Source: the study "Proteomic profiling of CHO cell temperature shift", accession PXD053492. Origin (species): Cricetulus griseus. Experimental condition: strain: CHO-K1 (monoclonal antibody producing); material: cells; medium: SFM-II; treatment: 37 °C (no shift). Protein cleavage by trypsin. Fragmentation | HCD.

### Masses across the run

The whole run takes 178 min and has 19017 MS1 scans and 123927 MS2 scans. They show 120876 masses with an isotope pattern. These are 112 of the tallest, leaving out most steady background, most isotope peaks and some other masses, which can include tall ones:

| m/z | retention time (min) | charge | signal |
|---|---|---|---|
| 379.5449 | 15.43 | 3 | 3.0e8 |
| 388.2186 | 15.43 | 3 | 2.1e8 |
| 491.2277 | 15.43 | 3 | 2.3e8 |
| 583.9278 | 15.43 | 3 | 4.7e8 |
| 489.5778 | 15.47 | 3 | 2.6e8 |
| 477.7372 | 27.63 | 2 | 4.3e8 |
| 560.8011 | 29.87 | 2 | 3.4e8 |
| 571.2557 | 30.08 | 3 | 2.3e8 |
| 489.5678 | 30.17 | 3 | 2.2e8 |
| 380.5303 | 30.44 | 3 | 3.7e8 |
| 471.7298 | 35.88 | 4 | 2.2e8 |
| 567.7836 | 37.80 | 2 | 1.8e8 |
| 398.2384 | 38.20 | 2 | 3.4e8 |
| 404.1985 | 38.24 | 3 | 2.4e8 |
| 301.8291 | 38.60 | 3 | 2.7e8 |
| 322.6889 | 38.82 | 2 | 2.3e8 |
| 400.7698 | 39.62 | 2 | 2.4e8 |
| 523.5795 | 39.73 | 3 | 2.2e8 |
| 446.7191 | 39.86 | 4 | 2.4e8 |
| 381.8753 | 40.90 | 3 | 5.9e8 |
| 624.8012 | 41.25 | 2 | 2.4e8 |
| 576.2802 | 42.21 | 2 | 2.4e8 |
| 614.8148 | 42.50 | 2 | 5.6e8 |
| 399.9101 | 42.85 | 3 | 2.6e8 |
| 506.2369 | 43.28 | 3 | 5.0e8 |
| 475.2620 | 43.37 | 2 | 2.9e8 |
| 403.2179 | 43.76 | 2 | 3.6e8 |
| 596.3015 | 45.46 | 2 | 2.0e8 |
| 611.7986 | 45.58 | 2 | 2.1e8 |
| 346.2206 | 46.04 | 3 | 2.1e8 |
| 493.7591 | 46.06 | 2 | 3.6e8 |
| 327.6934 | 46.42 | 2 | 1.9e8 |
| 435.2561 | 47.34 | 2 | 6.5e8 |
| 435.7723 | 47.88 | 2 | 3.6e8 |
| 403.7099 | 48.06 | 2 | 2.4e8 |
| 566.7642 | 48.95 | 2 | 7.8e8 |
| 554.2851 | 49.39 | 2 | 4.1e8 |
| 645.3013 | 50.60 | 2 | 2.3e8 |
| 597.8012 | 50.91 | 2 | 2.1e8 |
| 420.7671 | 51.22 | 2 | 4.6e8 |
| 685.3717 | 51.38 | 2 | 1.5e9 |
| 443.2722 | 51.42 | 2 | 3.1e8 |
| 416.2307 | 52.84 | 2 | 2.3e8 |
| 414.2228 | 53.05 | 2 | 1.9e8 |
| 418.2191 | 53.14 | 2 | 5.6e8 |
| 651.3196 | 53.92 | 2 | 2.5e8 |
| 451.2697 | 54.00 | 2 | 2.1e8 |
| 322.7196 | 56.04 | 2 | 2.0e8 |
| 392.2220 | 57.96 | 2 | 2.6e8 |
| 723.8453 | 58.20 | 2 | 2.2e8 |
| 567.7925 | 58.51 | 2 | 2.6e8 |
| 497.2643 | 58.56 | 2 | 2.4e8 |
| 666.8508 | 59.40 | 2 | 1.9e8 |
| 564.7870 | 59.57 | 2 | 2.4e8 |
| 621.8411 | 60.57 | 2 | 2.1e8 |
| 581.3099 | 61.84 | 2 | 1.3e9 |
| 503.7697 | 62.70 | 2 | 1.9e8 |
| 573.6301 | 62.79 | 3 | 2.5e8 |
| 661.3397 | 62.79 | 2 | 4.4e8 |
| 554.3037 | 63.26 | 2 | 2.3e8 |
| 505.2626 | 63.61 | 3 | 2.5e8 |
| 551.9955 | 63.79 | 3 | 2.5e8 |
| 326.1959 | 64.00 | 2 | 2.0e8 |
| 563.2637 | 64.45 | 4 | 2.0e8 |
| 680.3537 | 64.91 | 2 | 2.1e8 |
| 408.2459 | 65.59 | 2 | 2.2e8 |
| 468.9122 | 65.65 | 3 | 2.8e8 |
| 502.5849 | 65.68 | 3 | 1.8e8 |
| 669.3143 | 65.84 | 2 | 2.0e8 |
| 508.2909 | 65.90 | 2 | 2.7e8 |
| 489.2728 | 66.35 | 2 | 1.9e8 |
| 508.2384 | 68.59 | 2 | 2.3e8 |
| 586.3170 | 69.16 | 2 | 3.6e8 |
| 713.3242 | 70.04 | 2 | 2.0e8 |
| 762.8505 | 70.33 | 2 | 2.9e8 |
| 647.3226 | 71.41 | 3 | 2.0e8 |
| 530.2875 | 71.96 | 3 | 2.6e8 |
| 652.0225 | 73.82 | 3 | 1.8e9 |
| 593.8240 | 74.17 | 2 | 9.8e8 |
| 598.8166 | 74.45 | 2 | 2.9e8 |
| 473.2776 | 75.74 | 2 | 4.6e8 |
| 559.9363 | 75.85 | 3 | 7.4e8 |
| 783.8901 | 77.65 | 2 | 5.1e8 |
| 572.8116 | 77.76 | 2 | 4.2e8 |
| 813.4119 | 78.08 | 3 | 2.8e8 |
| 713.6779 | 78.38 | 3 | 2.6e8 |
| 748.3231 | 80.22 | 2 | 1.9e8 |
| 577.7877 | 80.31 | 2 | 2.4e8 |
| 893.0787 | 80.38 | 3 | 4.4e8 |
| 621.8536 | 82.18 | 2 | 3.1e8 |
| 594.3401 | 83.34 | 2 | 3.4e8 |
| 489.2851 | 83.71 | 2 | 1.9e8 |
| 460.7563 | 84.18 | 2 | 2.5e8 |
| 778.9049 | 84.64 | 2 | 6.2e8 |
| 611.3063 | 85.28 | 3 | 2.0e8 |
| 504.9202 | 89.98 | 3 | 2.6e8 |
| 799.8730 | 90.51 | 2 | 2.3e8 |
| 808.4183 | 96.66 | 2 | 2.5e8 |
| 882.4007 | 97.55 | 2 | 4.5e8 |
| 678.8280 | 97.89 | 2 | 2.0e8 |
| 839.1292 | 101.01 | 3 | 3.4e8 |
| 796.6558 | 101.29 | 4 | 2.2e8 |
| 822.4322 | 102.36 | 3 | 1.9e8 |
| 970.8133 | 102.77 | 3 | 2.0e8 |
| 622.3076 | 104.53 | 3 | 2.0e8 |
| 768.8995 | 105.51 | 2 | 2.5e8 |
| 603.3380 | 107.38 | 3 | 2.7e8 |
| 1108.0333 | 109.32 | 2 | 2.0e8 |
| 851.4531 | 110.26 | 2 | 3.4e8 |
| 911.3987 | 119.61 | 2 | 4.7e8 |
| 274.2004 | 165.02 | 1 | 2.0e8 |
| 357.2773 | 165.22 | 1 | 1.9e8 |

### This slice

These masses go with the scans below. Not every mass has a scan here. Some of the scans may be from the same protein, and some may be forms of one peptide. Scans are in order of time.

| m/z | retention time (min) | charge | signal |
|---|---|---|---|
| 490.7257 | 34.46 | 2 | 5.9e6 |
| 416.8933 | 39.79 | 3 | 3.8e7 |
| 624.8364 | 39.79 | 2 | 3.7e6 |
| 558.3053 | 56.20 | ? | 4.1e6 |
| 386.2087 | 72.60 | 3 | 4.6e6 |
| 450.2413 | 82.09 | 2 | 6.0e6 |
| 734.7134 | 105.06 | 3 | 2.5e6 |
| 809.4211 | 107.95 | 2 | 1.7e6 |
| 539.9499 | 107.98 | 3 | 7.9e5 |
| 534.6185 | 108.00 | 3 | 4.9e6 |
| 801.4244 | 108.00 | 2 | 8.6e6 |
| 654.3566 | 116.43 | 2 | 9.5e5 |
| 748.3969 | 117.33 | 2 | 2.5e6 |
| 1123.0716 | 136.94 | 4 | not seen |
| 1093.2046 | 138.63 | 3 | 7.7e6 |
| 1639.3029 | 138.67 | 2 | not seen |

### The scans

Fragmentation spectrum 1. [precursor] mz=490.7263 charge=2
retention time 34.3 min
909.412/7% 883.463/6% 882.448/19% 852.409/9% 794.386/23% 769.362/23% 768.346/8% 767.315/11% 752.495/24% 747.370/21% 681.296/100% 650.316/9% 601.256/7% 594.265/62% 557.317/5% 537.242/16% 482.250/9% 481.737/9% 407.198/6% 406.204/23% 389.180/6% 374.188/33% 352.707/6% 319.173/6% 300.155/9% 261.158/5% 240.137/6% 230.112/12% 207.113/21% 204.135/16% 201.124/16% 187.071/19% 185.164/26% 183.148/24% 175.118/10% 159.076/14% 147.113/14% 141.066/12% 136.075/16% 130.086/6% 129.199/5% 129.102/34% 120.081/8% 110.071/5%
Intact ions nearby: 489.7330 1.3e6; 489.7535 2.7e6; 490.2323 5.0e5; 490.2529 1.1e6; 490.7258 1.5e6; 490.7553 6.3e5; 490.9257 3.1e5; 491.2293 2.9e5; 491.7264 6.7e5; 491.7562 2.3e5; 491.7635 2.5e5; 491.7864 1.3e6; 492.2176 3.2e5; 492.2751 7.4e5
Labelled peaks: 175.118 y1 | 319.173 y3 | 406.204 y4 | 537.242 y5 | 594.265 y6 | 681.296 y7 | 794.386 y8 | 909.412 y9 | 187.071 b2 | 300.155 b3 | 389.180 y4-17 | 159.076 a2 | 201.124 internal LS
What it could be: {"ADLSGMSGSR": "confident"}
Protein: Leukocyte elastase inhibitor (Serpinb1, G3GWX6)

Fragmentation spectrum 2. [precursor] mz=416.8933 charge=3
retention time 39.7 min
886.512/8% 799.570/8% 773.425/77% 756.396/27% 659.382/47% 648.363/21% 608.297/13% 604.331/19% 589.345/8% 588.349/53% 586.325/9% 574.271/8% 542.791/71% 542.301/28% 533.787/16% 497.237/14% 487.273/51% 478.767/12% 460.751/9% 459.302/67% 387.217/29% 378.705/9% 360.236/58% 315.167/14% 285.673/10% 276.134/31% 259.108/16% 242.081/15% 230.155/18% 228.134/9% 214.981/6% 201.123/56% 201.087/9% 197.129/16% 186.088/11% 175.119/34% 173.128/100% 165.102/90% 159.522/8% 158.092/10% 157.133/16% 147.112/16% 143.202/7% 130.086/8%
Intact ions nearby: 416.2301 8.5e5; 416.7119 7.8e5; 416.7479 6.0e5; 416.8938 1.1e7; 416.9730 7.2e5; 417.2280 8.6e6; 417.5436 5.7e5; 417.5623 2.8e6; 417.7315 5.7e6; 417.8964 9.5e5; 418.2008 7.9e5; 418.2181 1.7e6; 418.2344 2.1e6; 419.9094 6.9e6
Labelled peaks: 175.119 y1 | 360.236 y3 | 459.302 y4 | 230.155 y4^2 | 588.349 y5 | 659.382 y6 | 773.425 y7 | 387.217 y7^2 | 886.512 y8 | 487.273 y9^2 | 276.134 b2 | 158.092 y1-17 | 285.673 y5-18^2 | 756.396 y7-17 | 378.705 y7-17^2 | 542.301 y10-18^2 | 542.791 y10-17^2 | 259.108 b2-17 | 173.128 internal SL-28 | 186.088 internal NA | 201.087 internal AE | 201.123 internal SL | 228.134 internal LN | 315.167 internal SLN
What it could be: {"FQSLNAEVGKR": "confident"}
Protein: Leukocyte elastase inhibitor (Serpinb1, G3GWX6)

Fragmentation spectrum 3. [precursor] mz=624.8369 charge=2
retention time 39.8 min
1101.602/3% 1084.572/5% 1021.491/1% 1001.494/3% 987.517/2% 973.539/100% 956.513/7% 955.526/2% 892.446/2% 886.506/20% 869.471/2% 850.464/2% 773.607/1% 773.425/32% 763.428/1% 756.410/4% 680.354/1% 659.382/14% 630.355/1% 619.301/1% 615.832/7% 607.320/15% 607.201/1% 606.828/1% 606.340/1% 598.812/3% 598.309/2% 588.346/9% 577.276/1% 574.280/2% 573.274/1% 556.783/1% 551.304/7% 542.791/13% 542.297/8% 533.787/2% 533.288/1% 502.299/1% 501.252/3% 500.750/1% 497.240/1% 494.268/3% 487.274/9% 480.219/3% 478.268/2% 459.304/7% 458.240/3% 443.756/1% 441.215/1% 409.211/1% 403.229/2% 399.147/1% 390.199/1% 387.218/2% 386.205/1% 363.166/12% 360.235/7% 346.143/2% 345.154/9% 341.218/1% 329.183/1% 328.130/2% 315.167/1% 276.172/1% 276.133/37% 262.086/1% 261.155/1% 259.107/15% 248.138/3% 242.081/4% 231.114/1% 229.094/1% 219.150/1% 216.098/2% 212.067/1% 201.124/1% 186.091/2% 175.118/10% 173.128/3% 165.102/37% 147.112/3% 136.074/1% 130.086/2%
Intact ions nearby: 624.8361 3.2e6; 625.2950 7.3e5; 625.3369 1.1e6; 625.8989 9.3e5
The same neutral mass as scan 2, at another charge and at about the same time. The peaks in common include that scan's y3, y4, y5, y6, y7, y7^2, y8 and y9^2.
Labelled peaks: 175.118 y1 | 360.235 y3 | 459.304 y4 | 588.346 y5 | 659.382 y6 | 773.425 y7 | 387.218 y7^2 | 886.506 y8 | 443.756 y8^2 | 973.539 y9 | 487.274 y9^2 | 1101.602 y10 | 551.304 y10^2 | 276.133 b2 | 363.166 b3 | 955.526 y9-18 | 956.513 y9-17 | 478.268 y9-18^2 | 1084.572 y10-17 | 542.297 y10-18^2 | 542.791 y10-17^2 | 259.107 b2-17 | 345.154 b3-18 | 346.143 b3-17 | 458.240 b4-18 | 248.138 a2 | 615.832 precursor-18^2 | 173.128 internal SL-28 | 201.124 internal SL | 216.098 internal QS | 315.167 internal SLN | 329.183 internal QSL | 386.205 internal SLNA
What it could be: {"FQSLNAEVGKR": "confident"}
Protein: Leukocyte elastase inhibitor (Serpinb1, G3GWX6)

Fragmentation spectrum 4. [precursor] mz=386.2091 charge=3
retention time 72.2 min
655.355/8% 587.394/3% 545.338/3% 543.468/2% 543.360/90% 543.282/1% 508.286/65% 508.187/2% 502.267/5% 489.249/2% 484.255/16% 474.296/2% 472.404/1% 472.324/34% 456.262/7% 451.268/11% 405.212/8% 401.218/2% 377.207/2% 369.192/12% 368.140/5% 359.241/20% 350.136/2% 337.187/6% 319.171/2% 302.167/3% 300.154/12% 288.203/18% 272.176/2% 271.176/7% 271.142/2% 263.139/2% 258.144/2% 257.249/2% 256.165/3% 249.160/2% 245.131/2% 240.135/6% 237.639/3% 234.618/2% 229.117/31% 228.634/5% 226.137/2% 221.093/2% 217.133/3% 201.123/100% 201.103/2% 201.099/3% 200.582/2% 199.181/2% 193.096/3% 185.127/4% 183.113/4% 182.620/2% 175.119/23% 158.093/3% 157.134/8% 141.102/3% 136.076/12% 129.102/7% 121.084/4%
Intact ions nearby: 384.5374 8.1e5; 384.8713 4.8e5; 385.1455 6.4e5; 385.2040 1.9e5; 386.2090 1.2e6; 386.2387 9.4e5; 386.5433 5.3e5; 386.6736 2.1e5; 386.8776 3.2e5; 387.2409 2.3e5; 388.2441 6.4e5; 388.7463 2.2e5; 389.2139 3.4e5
Labelled peaks: 175.119 y1 | 288.203 y2 | 451.268 y3 | 226.137 y3^2 | 508.286 y4 | 655.355 y5 | 258.144 b2 | 405.212 b3 | 502.267 b4 | 158.093 y1-17 | 271.176 y2-17 | 240.135 b2-18 | 484.255 b4-18 | 136.076 imm. Y
What it could be: {"EKFPFGYIR": "confident"}
Protein: Leukocyte elastase inhibitor (Serpinb1, G3GWX6)

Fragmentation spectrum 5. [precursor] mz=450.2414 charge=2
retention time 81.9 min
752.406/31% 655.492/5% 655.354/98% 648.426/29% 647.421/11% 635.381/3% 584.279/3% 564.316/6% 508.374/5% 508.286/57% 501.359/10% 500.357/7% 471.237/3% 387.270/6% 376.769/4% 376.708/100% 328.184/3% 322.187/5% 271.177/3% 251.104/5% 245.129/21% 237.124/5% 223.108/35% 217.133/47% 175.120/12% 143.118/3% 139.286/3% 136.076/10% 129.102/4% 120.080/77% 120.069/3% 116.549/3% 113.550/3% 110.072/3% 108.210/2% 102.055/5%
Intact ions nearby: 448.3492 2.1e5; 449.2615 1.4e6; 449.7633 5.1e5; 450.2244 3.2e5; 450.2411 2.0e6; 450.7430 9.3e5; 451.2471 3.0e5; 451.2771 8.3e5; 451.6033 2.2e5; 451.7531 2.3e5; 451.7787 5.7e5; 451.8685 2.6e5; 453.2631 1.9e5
Relative to scan 4, this peptide measures about 257.14 Da lighter. Shared peaks include scan 4's y1, y4 and y5. Moved by the same mass: scan 4's b4 to 245.129 (b2 here).
Labelled peaks: 175.120 y1 | 508.286 y4 | 655.354 y5 | 328.184 y5^2 | 752.406 y6 | 376.708 y6^2 | 245.129 b2 | 271.177 y2-17 | 217.133 a2 | 120.080 imm. F | 136.076 imm. Y
What it could be: {"FPFGYIR": "confident"}
Protein: Leukocyte elastase inhibitor (Serpinb1, G3GWX6)

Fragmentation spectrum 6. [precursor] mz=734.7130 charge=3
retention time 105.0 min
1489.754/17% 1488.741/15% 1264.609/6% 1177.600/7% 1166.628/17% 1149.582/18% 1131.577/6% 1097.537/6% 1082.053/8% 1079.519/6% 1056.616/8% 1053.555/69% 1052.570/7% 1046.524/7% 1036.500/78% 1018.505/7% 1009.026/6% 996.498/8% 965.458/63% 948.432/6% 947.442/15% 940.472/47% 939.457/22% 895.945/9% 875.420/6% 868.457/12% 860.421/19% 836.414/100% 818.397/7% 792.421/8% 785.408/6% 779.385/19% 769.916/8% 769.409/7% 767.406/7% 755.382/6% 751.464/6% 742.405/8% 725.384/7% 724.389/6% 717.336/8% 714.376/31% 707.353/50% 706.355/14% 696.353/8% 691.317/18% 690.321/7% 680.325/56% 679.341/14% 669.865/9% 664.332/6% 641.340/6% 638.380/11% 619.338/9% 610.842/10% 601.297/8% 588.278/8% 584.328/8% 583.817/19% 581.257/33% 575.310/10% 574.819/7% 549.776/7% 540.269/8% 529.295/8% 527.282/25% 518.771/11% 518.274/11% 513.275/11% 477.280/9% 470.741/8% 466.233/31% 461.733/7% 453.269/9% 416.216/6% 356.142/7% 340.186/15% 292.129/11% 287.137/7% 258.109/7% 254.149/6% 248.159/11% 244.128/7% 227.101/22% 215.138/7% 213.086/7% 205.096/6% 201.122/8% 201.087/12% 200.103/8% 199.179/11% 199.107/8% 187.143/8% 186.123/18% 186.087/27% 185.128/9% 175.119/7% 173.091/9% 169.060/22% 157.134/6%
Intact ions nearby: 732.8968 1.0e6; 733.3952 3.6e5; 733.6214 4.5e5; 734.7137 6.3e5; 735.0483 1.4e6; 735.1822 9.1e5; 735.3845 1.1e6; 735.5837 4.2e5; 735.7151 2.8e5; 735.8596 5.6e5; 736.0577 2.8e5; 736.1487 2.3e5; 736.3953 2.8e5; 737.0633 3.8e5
Labelled peaks: 248.159 y2 | 466.233 y4 | 581.257 y5 | 680.325 y6 | 779.385 y7 | 836.414 y8 | 965.458 y9 | 1036.500 y10 | 1149.582 y11 | 696.353 y13^2 | 1488.741 y14 | 1009.026 y19^2 | 186.087 b2 | 287.137 b3 | 601.297 b6 | 714.376 b7 | 940.472 b9 | 470.741 b9^2 | 1053.555 b10 | 527.282 b10^2 | 1166.628 b11 | 583.817 b11^2 | 619.338 b12^2 | 818.397 y8-18 | 947.442 y9-18 | 948.432 y9-17 | 1018.505 y10-18 | 1131.577 y11-18 | 792.421 y15-18^2 | 169.060 b2-17 | 461.733 b9-18^2 | 518.274 b10-18^2 | 518.771 b10-17^2 | 574.819 b11-18^2 | 575.310 b11-17^2 | 157.134 internal LA-28 | 173.091 internal AE-28 | 185.128 internal LA | 186.123 internal GK | 199.107 internal PE-28 | 201.087 internal AE | 227.101 internal PE | 258.109 internal AEG | 340.186 internal IPE | 416.216 internal TEGK | 453.269 internal IPEL | 1489.754 y14 M+1
What it could be: {"GQTEGKIPELLAEGVVDSMTK": "confident"}
Protein: Leukocyte elastase inhibitor (Serpinb1, G3GWX6)

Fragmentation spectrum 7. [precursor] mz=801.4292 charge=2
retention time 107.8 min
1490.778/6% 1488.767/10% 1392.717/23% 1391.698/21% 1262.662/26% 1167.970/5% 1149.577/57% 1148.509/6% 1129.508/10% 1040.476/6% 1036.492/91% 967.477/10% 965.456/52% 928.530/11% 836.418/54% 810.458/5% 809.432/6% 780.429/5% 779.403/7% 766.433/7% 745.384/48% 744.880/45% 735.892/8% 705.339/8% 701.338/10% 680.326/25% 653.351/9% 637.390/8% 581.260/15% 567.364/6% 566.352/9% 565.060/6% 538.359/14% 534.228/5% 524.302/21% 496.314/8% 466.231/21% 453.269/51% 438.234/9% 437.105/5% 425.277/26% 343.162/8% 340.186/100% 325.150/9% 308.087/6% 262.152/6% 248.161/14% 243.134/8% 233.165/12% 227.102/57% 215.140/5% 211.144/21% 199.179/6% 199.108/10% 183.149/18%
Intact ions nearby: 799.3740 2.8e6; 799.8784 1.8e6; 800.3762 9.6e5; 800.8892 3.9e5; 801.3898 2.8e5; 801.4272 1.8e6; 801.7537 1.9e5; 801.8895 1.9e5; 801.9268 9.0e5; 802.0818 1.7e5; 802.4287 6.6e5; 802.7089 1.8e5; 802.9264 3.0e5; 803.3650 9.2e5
Against scan 6, this peptide measures about 600.27 Da lighter. Recurring here: that scan's y5, y6, y7, y8, y9, y10, y11 and y14. Moved by the same mass: scan 6's b11 to 566.352 (b5 here).
Labelled peaks: 248.161 y2 | 466.231 y4 | 581.260 y5 | 680.326 y6 | 779.403 y7 | 836.418 y8 | 965.456 y9 | 1036.492 y10 | 1149.577 y11 | 1262.662 y12 | 1391.698 y13 | 1488.767 y14 | 744.880 y14^2 | 211.144 b2 | 340.186 b3 | 453.269 b4 | 566.352 b5 | 637.390 b6 | 766.433 b7 | 183.149 a2 | 425.277 a4 | 538.359 a5 | 199.108 internal PE-28 | 215.140 internal EL-28 | 227.102 internal PE | 243.134 internal EL | 653.351 internal PELLAE | 745.384 y14^2 M+1
What it could be: {"IPELLAEGVVDSMTK": "probable"}
Protein: Leukocyte elastase inhibitor (Serpinb1, G3GWX6)

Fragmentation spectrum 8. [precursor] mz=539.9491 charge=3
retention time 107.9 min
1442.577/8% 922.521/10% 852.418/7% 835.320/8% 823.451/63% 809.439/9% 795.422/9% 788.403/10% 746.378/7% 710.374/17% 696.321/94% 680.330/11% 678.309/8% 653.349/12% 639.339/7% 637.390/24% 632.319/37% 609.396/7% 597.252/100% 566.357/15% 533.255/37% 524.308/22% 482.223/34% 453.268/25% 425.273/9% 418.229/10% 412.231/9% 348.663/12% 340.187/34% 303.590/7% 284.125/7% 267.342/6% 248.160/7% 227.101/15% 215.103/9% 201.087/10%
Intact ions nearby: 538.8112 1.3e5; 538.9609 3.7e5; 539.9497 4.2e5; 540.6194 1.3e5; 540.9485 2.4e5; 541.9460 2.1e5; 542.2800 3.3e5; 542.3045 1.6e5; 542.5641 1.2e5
Against scan 7, the neutral mass is about 15.98 Da heavier. The peaks in common include scan 7's b3, b4, b5, b6 and y2. Moved by the same mass: scan 7's y4 to 482.223, y5 to 597.252, y6 to 696.321, y8 to 852.418.
Labelled peaks: 248.160 y2 | 482.223 y4 | 597.252 y5 | 696.321 y6 | 348.663 y6^2 | 852.418 y8 | 340.187 b3 | 453.268 b4 | 566.357 b5 | 637.390 b6 | 823.451 b8 | 922.521 b9 | 418.229 y4-64 | 533.255 y5-64 | 632.319 y6-64 | 678.309 y6-18 | 425.273 a4 | 609.396 a6 | 201.087 internal AE | 215.103 internal VD | 227.101 internal PE | 524.308 internal PELLA | 653.349 internal PELLAE
What it could be: {"IPELLAEGVVDSM[Oxidation]TK": "confident"}
Protein: Leukocyte elastase inhibitor (Serpinb1, G3GWX6)

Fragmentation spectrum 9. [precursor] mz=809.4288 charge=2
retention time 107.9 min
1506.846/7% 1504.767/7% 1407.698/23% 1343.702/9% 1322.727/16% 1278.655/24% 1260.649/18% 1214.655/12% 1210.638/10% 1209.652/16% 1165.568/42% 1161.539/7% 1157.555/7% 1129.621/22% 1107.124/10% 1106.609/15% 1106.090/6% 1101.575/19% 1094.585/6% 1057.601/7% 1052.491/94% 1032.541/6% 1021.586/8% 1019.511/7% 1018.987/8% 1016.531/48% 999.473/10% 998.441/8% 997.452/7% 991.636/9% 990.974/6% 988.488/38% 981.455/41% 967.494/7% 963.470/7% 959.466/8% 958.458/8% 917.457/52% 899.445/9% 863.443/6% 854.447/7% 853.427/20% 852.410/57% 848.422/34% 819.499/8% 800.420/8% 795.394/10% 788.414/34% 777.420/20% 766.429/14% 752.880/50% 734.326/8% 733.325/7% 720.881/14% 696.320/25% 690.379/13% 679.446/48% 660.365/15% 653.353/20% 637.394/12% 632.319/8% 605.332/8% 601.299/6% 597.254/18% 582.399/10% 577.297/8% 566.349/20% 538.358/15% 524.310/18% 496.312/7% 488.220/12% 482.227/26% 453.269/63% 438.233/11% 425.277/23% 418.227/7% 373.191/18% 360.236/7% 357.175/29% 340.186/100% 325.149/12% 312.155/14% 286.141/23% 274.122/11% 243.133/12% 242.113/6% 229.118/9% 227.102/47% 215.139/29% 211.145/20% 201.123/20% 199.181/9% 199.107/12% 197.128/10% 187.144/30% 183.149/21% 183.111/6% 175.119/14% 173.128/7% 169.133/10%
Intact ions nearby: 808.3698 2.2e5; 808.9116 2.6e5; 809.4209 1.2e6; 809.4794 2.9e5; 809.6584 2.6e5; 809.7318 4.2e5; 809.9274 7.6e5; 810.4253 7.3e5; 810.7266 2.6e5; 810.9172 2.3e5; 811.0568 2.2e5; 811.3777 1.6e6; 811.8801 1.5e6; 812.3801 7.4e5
Same neutral mass as scan 8, at another charge and at about the same time. The peaks in common include scan 8's b3, b4, b5, b6, y4, y5, y6 and y8.
Labelled peaks: 482.227 y4 | 597.254 y5 | 696.320 y6 | 795.394 y7 | 852.410 y8 | 981.455 y9 | 1052.491 y10 | 1165.568 y11 | 1278.655 y12 | 1407.698 y13 | 1504.767 y14 | 752.880 y14^2 | 211.145 b2 | 340.186 b3 | 453.269 b4 | 566.349 b5 | 637.394 b6 | 766.429 b7 | 1021.586 b10 | 418.227 y4-64 | 632.319 y6-64 | 788.414 y8-64 | 917.457 y9-64 | 988.488 y10-64 | 1101.575 y11-64 | 1214.655 y12-64 | 1260.649 y12-18 | 1343.702 y13-64 | 720.881 y14-64^2 | 183.149 a2 | 425.277 a4 | 538.358 a5 | 777.420 precursor-64^2 | 800.420 precursor-18^2 | 286.141 internal EGV | 357.175 internal AEGV | 524.310 internal PELLA | 653.353 internal PELLAE
What it could be: {"IPELLAEGVVDSM[Oxidation]TK": "probable"}
Protein: Leukocyte elastase inhibitor (Serpinb1, G3GWX6)

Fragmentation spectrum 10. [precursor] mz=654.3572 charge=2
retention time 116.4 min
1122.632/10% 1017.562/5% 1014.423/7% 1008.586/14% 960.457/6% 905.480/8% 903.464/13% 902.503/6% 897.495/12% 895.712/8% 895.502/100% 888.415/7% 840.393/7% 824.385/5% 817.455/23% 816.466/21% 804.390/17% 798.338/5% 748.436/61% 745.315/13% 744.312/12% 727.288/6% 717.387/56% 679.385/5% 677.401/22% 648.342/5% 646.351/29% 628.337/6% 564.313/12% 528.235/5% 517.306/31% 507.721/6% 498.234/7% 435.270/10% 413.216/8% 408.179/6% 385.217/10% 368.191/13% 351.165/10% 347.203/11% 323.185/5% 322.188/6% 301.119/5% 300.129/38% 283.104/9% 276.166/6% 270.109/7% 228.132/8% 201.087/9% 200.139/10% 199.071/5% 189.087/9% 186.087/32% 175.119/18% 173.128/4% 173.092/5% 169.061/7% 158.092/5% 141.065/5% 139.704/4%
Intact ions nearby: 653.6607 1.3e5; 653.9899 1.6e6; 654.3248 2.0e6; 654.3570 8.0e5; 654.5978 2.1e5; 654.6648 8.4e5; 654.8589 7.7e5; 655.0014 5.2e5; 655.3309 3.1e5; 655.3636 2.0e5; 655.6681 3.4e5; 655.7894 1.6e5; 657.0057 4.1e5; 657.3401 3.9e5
Labelled peaks: 175.119 y1 | 322.188 y2 | 435.270 y3 | 564.313 y4 | 677.401 y5 | 748.436 y6 | 895.502 y7 | 1008.586 y8 | 1122.632 y9 | 186.087 b2 | 300.129 b3 | 413.216 b4 | 169.061 b2-17 | 283.104 b3-17 | 158.092 a2 | 385.217 a4 | 200.139 internal NL-28 | 228.132 internal NL
What it could be: {"ANNLFALELFR": "confident"}
Protein: Leukocyte elastase inhibitor (Serpinb1, G3GWX6)

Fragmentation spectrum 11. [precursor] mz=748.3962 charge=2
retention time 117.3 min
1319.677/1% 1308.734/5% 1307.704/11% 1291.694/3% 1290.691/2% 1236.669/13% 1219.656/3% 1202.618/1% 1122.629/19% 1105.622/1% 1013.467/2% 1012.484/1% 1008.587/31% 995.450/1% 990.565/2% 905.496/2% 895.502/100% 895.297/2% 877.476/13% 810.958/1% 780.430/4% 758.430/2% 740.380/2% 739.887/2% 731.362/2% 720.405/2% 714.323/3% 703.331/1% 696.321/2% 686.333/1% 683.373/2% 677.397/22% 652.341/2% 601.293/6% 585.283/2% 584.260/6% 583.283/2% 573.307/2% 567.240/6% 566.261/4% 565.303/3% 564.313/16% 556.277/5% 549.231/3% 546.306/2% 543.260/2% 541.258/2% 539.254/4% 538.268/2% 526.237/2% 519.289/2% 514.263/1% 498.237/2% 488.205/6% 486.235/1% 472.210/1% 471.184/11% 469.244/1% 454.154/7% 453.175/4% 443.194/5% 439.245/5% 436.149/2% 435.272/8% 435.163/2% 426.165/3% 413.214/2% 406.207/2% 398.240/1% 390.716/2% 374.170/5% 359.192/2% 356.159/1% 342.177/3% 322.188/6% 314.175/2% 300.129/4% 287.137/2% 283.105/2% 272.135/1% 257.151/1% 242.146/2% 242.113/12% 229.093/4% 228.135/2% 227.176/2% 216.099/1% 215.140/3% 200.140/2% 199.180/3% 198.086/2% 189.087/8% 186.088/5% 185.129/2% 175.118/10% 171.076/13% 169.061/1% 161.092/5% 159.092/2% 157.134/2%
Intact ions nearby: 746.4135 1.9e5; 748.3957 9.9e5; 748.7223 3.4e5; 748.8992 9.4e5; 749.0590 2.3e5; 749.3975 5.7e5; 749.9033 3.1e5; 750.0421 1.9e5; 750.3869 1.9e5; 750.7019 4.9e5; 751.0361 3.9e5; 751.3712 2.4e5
Against scan 10, this peptide measures about 188.08 Da heavier. Shared peaks include scan 10's y1, y2, y3, y4, y5, y7, y8 and y9. Moved by the same mass: scan 10's b2 to 374.170 (b4 here), b3 to 488.205 (b5 here), b4 to 601.293 (b6 here).
Labelled peaks: 175.118 y1 | 322.188 y2 | 435.272 y3 | 564.313 y4 | 677.397 y5 | 895.502 y7 | 1008.587 y8 | 1122.629 y9 | 1236.669 y10 | 1307.704 y11 | 189.087 b2 | 374.170 b4 | 488.205 b5 | 601.293 b6 | 546.306 y4-18 | 439.245 y7-18^2 | 1219.656 y10-17 | 1290.691 y11-17 | 171.076 b2-18 | 242.113 b3-18 | 356.159 b4-18 | 471.184 b5-17 | 583.283 b6-18 | 584.260 b6-17 | 161.092 a2 | 739.887 precursor-17^2 | 157.134 internal AL-28 | 185.129 internal AL | 186.088 internal AN | 200.140 internal NL-28 | 228.135 internal NL | 229.093 internal NN | 300.129 internal ANN | 342.177 internal NNL | 413.214 internal ANNL | 1291.694 y11-17 M+1
What it could be: {"STANNLFALELFR": "confident"}
Protein: Leukocyte elastase inhibitor (Serpinb1, G3GWX6)

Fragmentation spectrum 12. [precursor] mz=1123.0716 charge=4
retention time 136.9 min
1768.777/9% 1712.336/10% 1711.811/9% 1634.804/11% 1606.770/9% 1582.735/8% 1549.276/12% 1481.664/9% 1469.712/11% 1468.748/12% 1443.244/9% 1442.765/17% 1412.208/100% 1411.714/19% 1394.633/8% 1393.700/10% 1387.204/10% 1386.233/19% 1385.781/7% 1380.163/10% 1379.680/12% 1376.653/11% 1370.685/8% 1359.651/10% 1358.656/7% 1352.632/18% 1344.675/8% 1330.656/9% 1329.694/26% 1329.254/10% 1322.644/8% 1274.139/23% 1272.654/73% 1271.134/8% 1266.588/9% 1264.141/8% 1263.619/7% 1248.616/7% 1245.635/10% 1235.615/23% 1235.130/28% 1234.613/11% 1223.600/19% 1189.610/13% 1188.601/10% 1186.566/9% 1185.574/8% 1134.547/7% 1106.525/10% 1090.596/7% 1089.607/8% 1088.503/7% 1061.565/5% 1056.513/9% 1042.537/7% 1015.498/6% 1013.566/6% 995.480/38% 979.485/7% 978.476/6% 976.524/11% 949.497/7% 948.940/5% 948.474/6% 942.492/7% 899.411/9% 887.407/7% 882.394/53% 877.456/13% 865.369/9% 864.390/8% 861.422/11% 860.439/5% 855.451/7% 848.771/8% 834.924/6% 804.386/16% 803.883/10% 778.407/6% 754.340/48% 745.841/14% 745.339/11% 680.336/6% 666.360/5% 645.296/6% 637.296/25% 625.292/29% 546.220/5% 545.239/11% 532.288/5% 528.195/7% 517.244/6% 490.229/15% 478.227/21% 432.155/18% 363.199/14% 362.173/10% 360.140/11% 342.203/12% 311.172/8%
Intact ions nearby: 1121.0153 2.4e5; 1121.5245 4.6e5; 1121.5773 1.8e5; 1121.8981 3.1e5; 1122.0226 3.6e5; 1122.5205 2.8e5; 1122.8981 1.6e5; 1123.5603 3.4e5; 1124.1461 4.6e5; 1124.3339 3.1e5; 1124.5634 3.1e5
Labelled peaks: 1272.654 y22^2 | 848.771 y22^3 | 342.203 b3 | 861.422 b7 | 1376.653 b12 | 1606.770 b14 | 1264.141 y22-17^2
What it could be: {"VLEMPYQGEELSMVILLPEDIEDESTGLKKIEEQLTLEK": "possible"}
Protein: Leukocyte elastase inhibitor (Serpinb1, G3GWX6), if the peptide is right

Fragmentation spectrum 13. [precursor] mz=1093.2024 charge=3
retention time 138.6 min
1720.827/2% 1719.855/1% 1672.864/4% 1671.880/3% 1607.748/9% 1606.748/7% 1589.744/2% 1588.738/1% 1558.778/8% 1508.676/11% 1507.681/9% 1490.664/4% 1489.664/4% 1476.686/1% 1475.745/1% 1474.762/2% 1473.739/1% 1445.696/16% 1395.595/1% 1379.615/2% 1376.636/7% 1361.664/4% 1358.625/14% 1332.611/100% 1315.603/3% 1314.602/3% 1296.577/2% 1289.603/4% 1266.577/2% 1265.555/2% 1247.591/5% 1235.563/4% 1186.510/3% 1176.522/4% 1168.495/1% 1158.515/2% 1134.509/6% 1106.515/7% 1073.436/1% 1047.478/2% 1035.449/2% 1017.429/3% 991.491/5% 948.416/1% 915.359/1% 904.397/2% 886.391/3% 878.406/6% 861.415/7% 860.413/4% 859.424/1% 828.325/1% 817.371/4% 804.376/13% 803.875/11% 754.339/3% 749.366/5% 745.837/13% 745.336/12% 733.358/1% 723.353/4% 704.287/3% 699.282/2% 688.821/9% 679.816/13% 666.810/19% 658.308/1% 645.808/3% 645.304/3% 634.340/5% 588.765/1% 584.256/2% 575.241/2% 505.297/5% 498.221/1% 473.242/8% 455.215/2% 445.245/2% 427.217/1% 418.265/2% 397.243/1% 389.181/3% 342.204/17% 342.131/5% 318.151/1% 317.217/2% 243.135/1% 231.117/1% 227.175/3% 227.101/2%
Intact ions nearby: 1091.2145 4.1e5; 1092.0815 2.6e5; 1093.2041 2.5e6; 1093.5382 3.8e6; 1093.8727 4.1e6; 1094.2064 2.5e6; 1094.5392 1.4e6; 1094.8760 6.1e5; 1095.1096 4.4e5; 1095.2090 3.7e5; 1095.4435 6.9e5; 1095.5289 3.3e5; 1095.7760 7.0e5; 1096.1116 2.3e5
Labelled peaks: 317.217 y3 | 418.265 y4 | 505.297 y5 | 634.340 y6 | 749.366 y7 | 878.406 y8 | 991.491 y9 | 1106.515 y10 | 1235.563 y11 | 1332.611 y12 | 666.810 y12^2 | 1445.696 y13 | 723.353 y13^2 | 1558.778 y14 | 342.204 b3 | 473.242 b4 | 733.358 b6 | 861.415 b7 | 1047.478 b9 | 1176.522 b10 | 1289.603 b11 | 1376.636 b12 | 1507.681 b13 | 1606.748 b14 | 1314.602 y12-18 | 1158.515 b10-18 | 1358.625 b12-18 | 1489.664 b13-18 | 1588.738 b14-18 | 445.245 a4 | 227.101 internal PE | 227.175 internal IL | 231.117 internal MV | 243.135 internal LE | 342.131 internal PED | 389.181 internal PYQ | 455.215 internal LPED | 575.241 internal PYQGE | 584.256 internal PEDIE | 699.282 internal PEDIED | 704.287 internal PYQGEE | 1315.603 y12-18 M+1 | 1490.664 b13-18 M+1 | 1508.676 b13 M+1 | 1589.744 b14-18 M+1 | 1607.748 b14 M+1
What it could be: {"VLEMPYQGEELSMVILLPEDIEDESTGLK": "confident"}
Protein: Leukocyte elastase inhibitor (Serpinb1, G3GWX6)

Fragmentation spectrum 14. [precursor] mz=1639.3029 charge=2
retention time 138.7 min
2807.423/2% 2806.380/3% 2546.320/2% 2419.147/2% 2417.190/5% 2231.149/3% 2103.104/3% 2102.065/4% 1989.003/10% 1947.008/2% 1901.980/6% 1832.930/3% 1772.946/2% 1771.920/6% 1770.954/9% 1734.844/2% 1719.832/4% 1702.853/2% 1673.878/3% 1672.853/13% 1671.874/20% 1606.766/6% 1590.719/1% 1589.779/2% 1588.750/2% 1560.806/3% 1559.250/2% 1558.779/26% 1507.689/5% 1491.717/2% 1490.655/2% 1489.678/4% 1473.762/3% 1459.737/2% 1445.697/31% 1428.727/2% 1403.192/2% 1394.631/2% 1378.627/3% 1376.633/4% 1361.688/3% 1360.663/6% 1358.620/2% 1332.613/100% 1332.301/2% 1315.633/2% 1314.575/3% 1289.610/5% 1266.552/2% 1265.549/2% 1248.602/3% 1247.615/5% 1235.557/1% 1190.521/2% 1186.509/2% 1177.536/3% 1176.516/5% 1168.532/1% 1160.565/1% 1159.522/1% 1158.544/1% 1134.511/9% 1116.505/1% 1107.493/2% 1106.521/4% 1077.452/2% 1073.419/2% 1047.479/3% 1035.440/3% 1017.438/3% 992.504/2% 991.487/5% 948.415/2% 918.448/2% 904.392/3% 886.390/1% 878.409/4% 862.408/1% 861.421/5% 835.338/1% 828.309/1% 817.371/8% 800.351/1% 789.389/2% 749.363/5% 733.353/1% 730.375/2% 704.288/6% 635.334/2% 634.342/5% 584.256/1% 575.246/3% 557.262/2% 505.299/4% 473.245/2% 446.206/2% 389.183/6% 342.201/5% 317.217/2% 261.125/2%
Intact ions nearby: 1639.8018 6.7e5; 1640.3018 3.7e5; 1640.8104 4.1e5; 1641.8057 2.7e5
The same neutral mass as scan 13, in a different charge state and at about the same time. Shared peaks include that scan's y7, y8, y9, y10, y11, y12, y13 and y14.
Labelled peaks: 317.217 y3 | 505.299 y5 | 634.342 y6 | 749.363 y7 | 878.409 y8 | 991.487 y9 | 1106.521 y10 | 1235.557 y11 | 1332.613 y12 | 1445.697 y13 | 1558.779 y14 | 1671.874 y15 | 1770.954 y16 | 1901.980 y17 | 1989.003 y18 | 2102.065 y19 | 2231.149 y20 | 2417.190 y22 | 1403.192 y25^2 | 1589.779 y28^2 | 342.201 b3 | 473.245 b4 | 733.353 b6 | 861.421 b7 | 918.448 b8 | 1047.479 b9 | 1176.516 b10 | 1289.610 b11 | 1376.633 b12 | 1507.689 b13 | 1606.766 b14 | 1719.832 b15 | 1832.930 b16 | 1358.620 b12-18 | 1489.678 b13-18 | 1490.655 b13-17 | 1588.750 b14-18 | 261.125 internal PY | 389.183 internal PYQ | 446.206 internal PYQG | 575.246 internal PYQGE | 584.256 internal PEDIE | 704.288 internal PYQGEE
What it could be: {"VLEMPYQGEELSMVILLPEDIEDESTGLK": "confident"}
Protein: Leukocyte elastase inhibitor (Serpinb1, G3GWX6)

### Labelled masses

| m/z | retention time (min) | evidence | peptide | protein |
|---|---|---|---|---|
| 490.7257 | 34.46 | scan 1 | ADLSGMSGSR | Serpinb1 |
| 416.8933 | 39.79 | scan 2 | FQSLNAEVGKR | Serpinb1 |
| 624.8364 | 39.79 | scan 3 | FQSLNAEVGKR | Serpinb1 |
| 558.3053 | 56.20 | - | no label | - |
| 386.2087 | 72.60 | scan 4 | EKFPFGYIR | Serpinb1 |
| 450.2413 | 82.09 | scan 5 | FPFGYIR | Serpinb1 |
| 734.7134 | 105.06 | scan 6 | GQTEGKIPELLAEGVVDSMTK | Serpinb1 |
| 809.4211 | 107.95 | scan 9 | IPELLAEGVVDSM[Oxidation]TK | Serpinb1 |
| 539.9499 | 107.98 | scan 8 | IPELLAEGVVDSM[Oxidation]TK | Serpinb1 |
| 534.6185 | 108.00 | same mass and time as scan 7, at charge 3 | IPELLAEGVVDSMTK | Serpinb1 |
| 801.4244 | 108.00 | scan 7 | IPELLAEGVVDSMTK | Serpinb1 |
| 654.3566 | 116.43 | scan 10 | ANNLFALELFR | Serpinb1 |
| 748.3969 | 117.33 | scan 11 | STANNLFALELFR | Serpinb1 |
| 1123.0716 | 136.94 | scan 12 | VLEMPYQGEELSMVILLPEDIEDESTGLKKIEEQLTLEK (uncertain) | Serpinb1, if the peptide is right |
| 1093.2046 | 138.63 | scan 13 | VLEMPYQGEELSMVILLPEDIEDESTGLK | Serpinb1 |
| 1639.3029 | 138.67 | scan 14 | VLEMPYQGEELSMVILLPEDIEDESTGLK | Serpinb1 |

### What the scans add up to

- Scans 1, 2, 3, 4, 5, 6, 7, 8, 9, 10, 11, 13 and 14: 9 peptides of Leukocyte elastase inhibitor (Serpinb1, G3GWX6). These scans cover residues 5-17, 70-80, 138-158, 202-210, 216-244 and 302-311 of its 379 residues. Scan 12 may belong here too.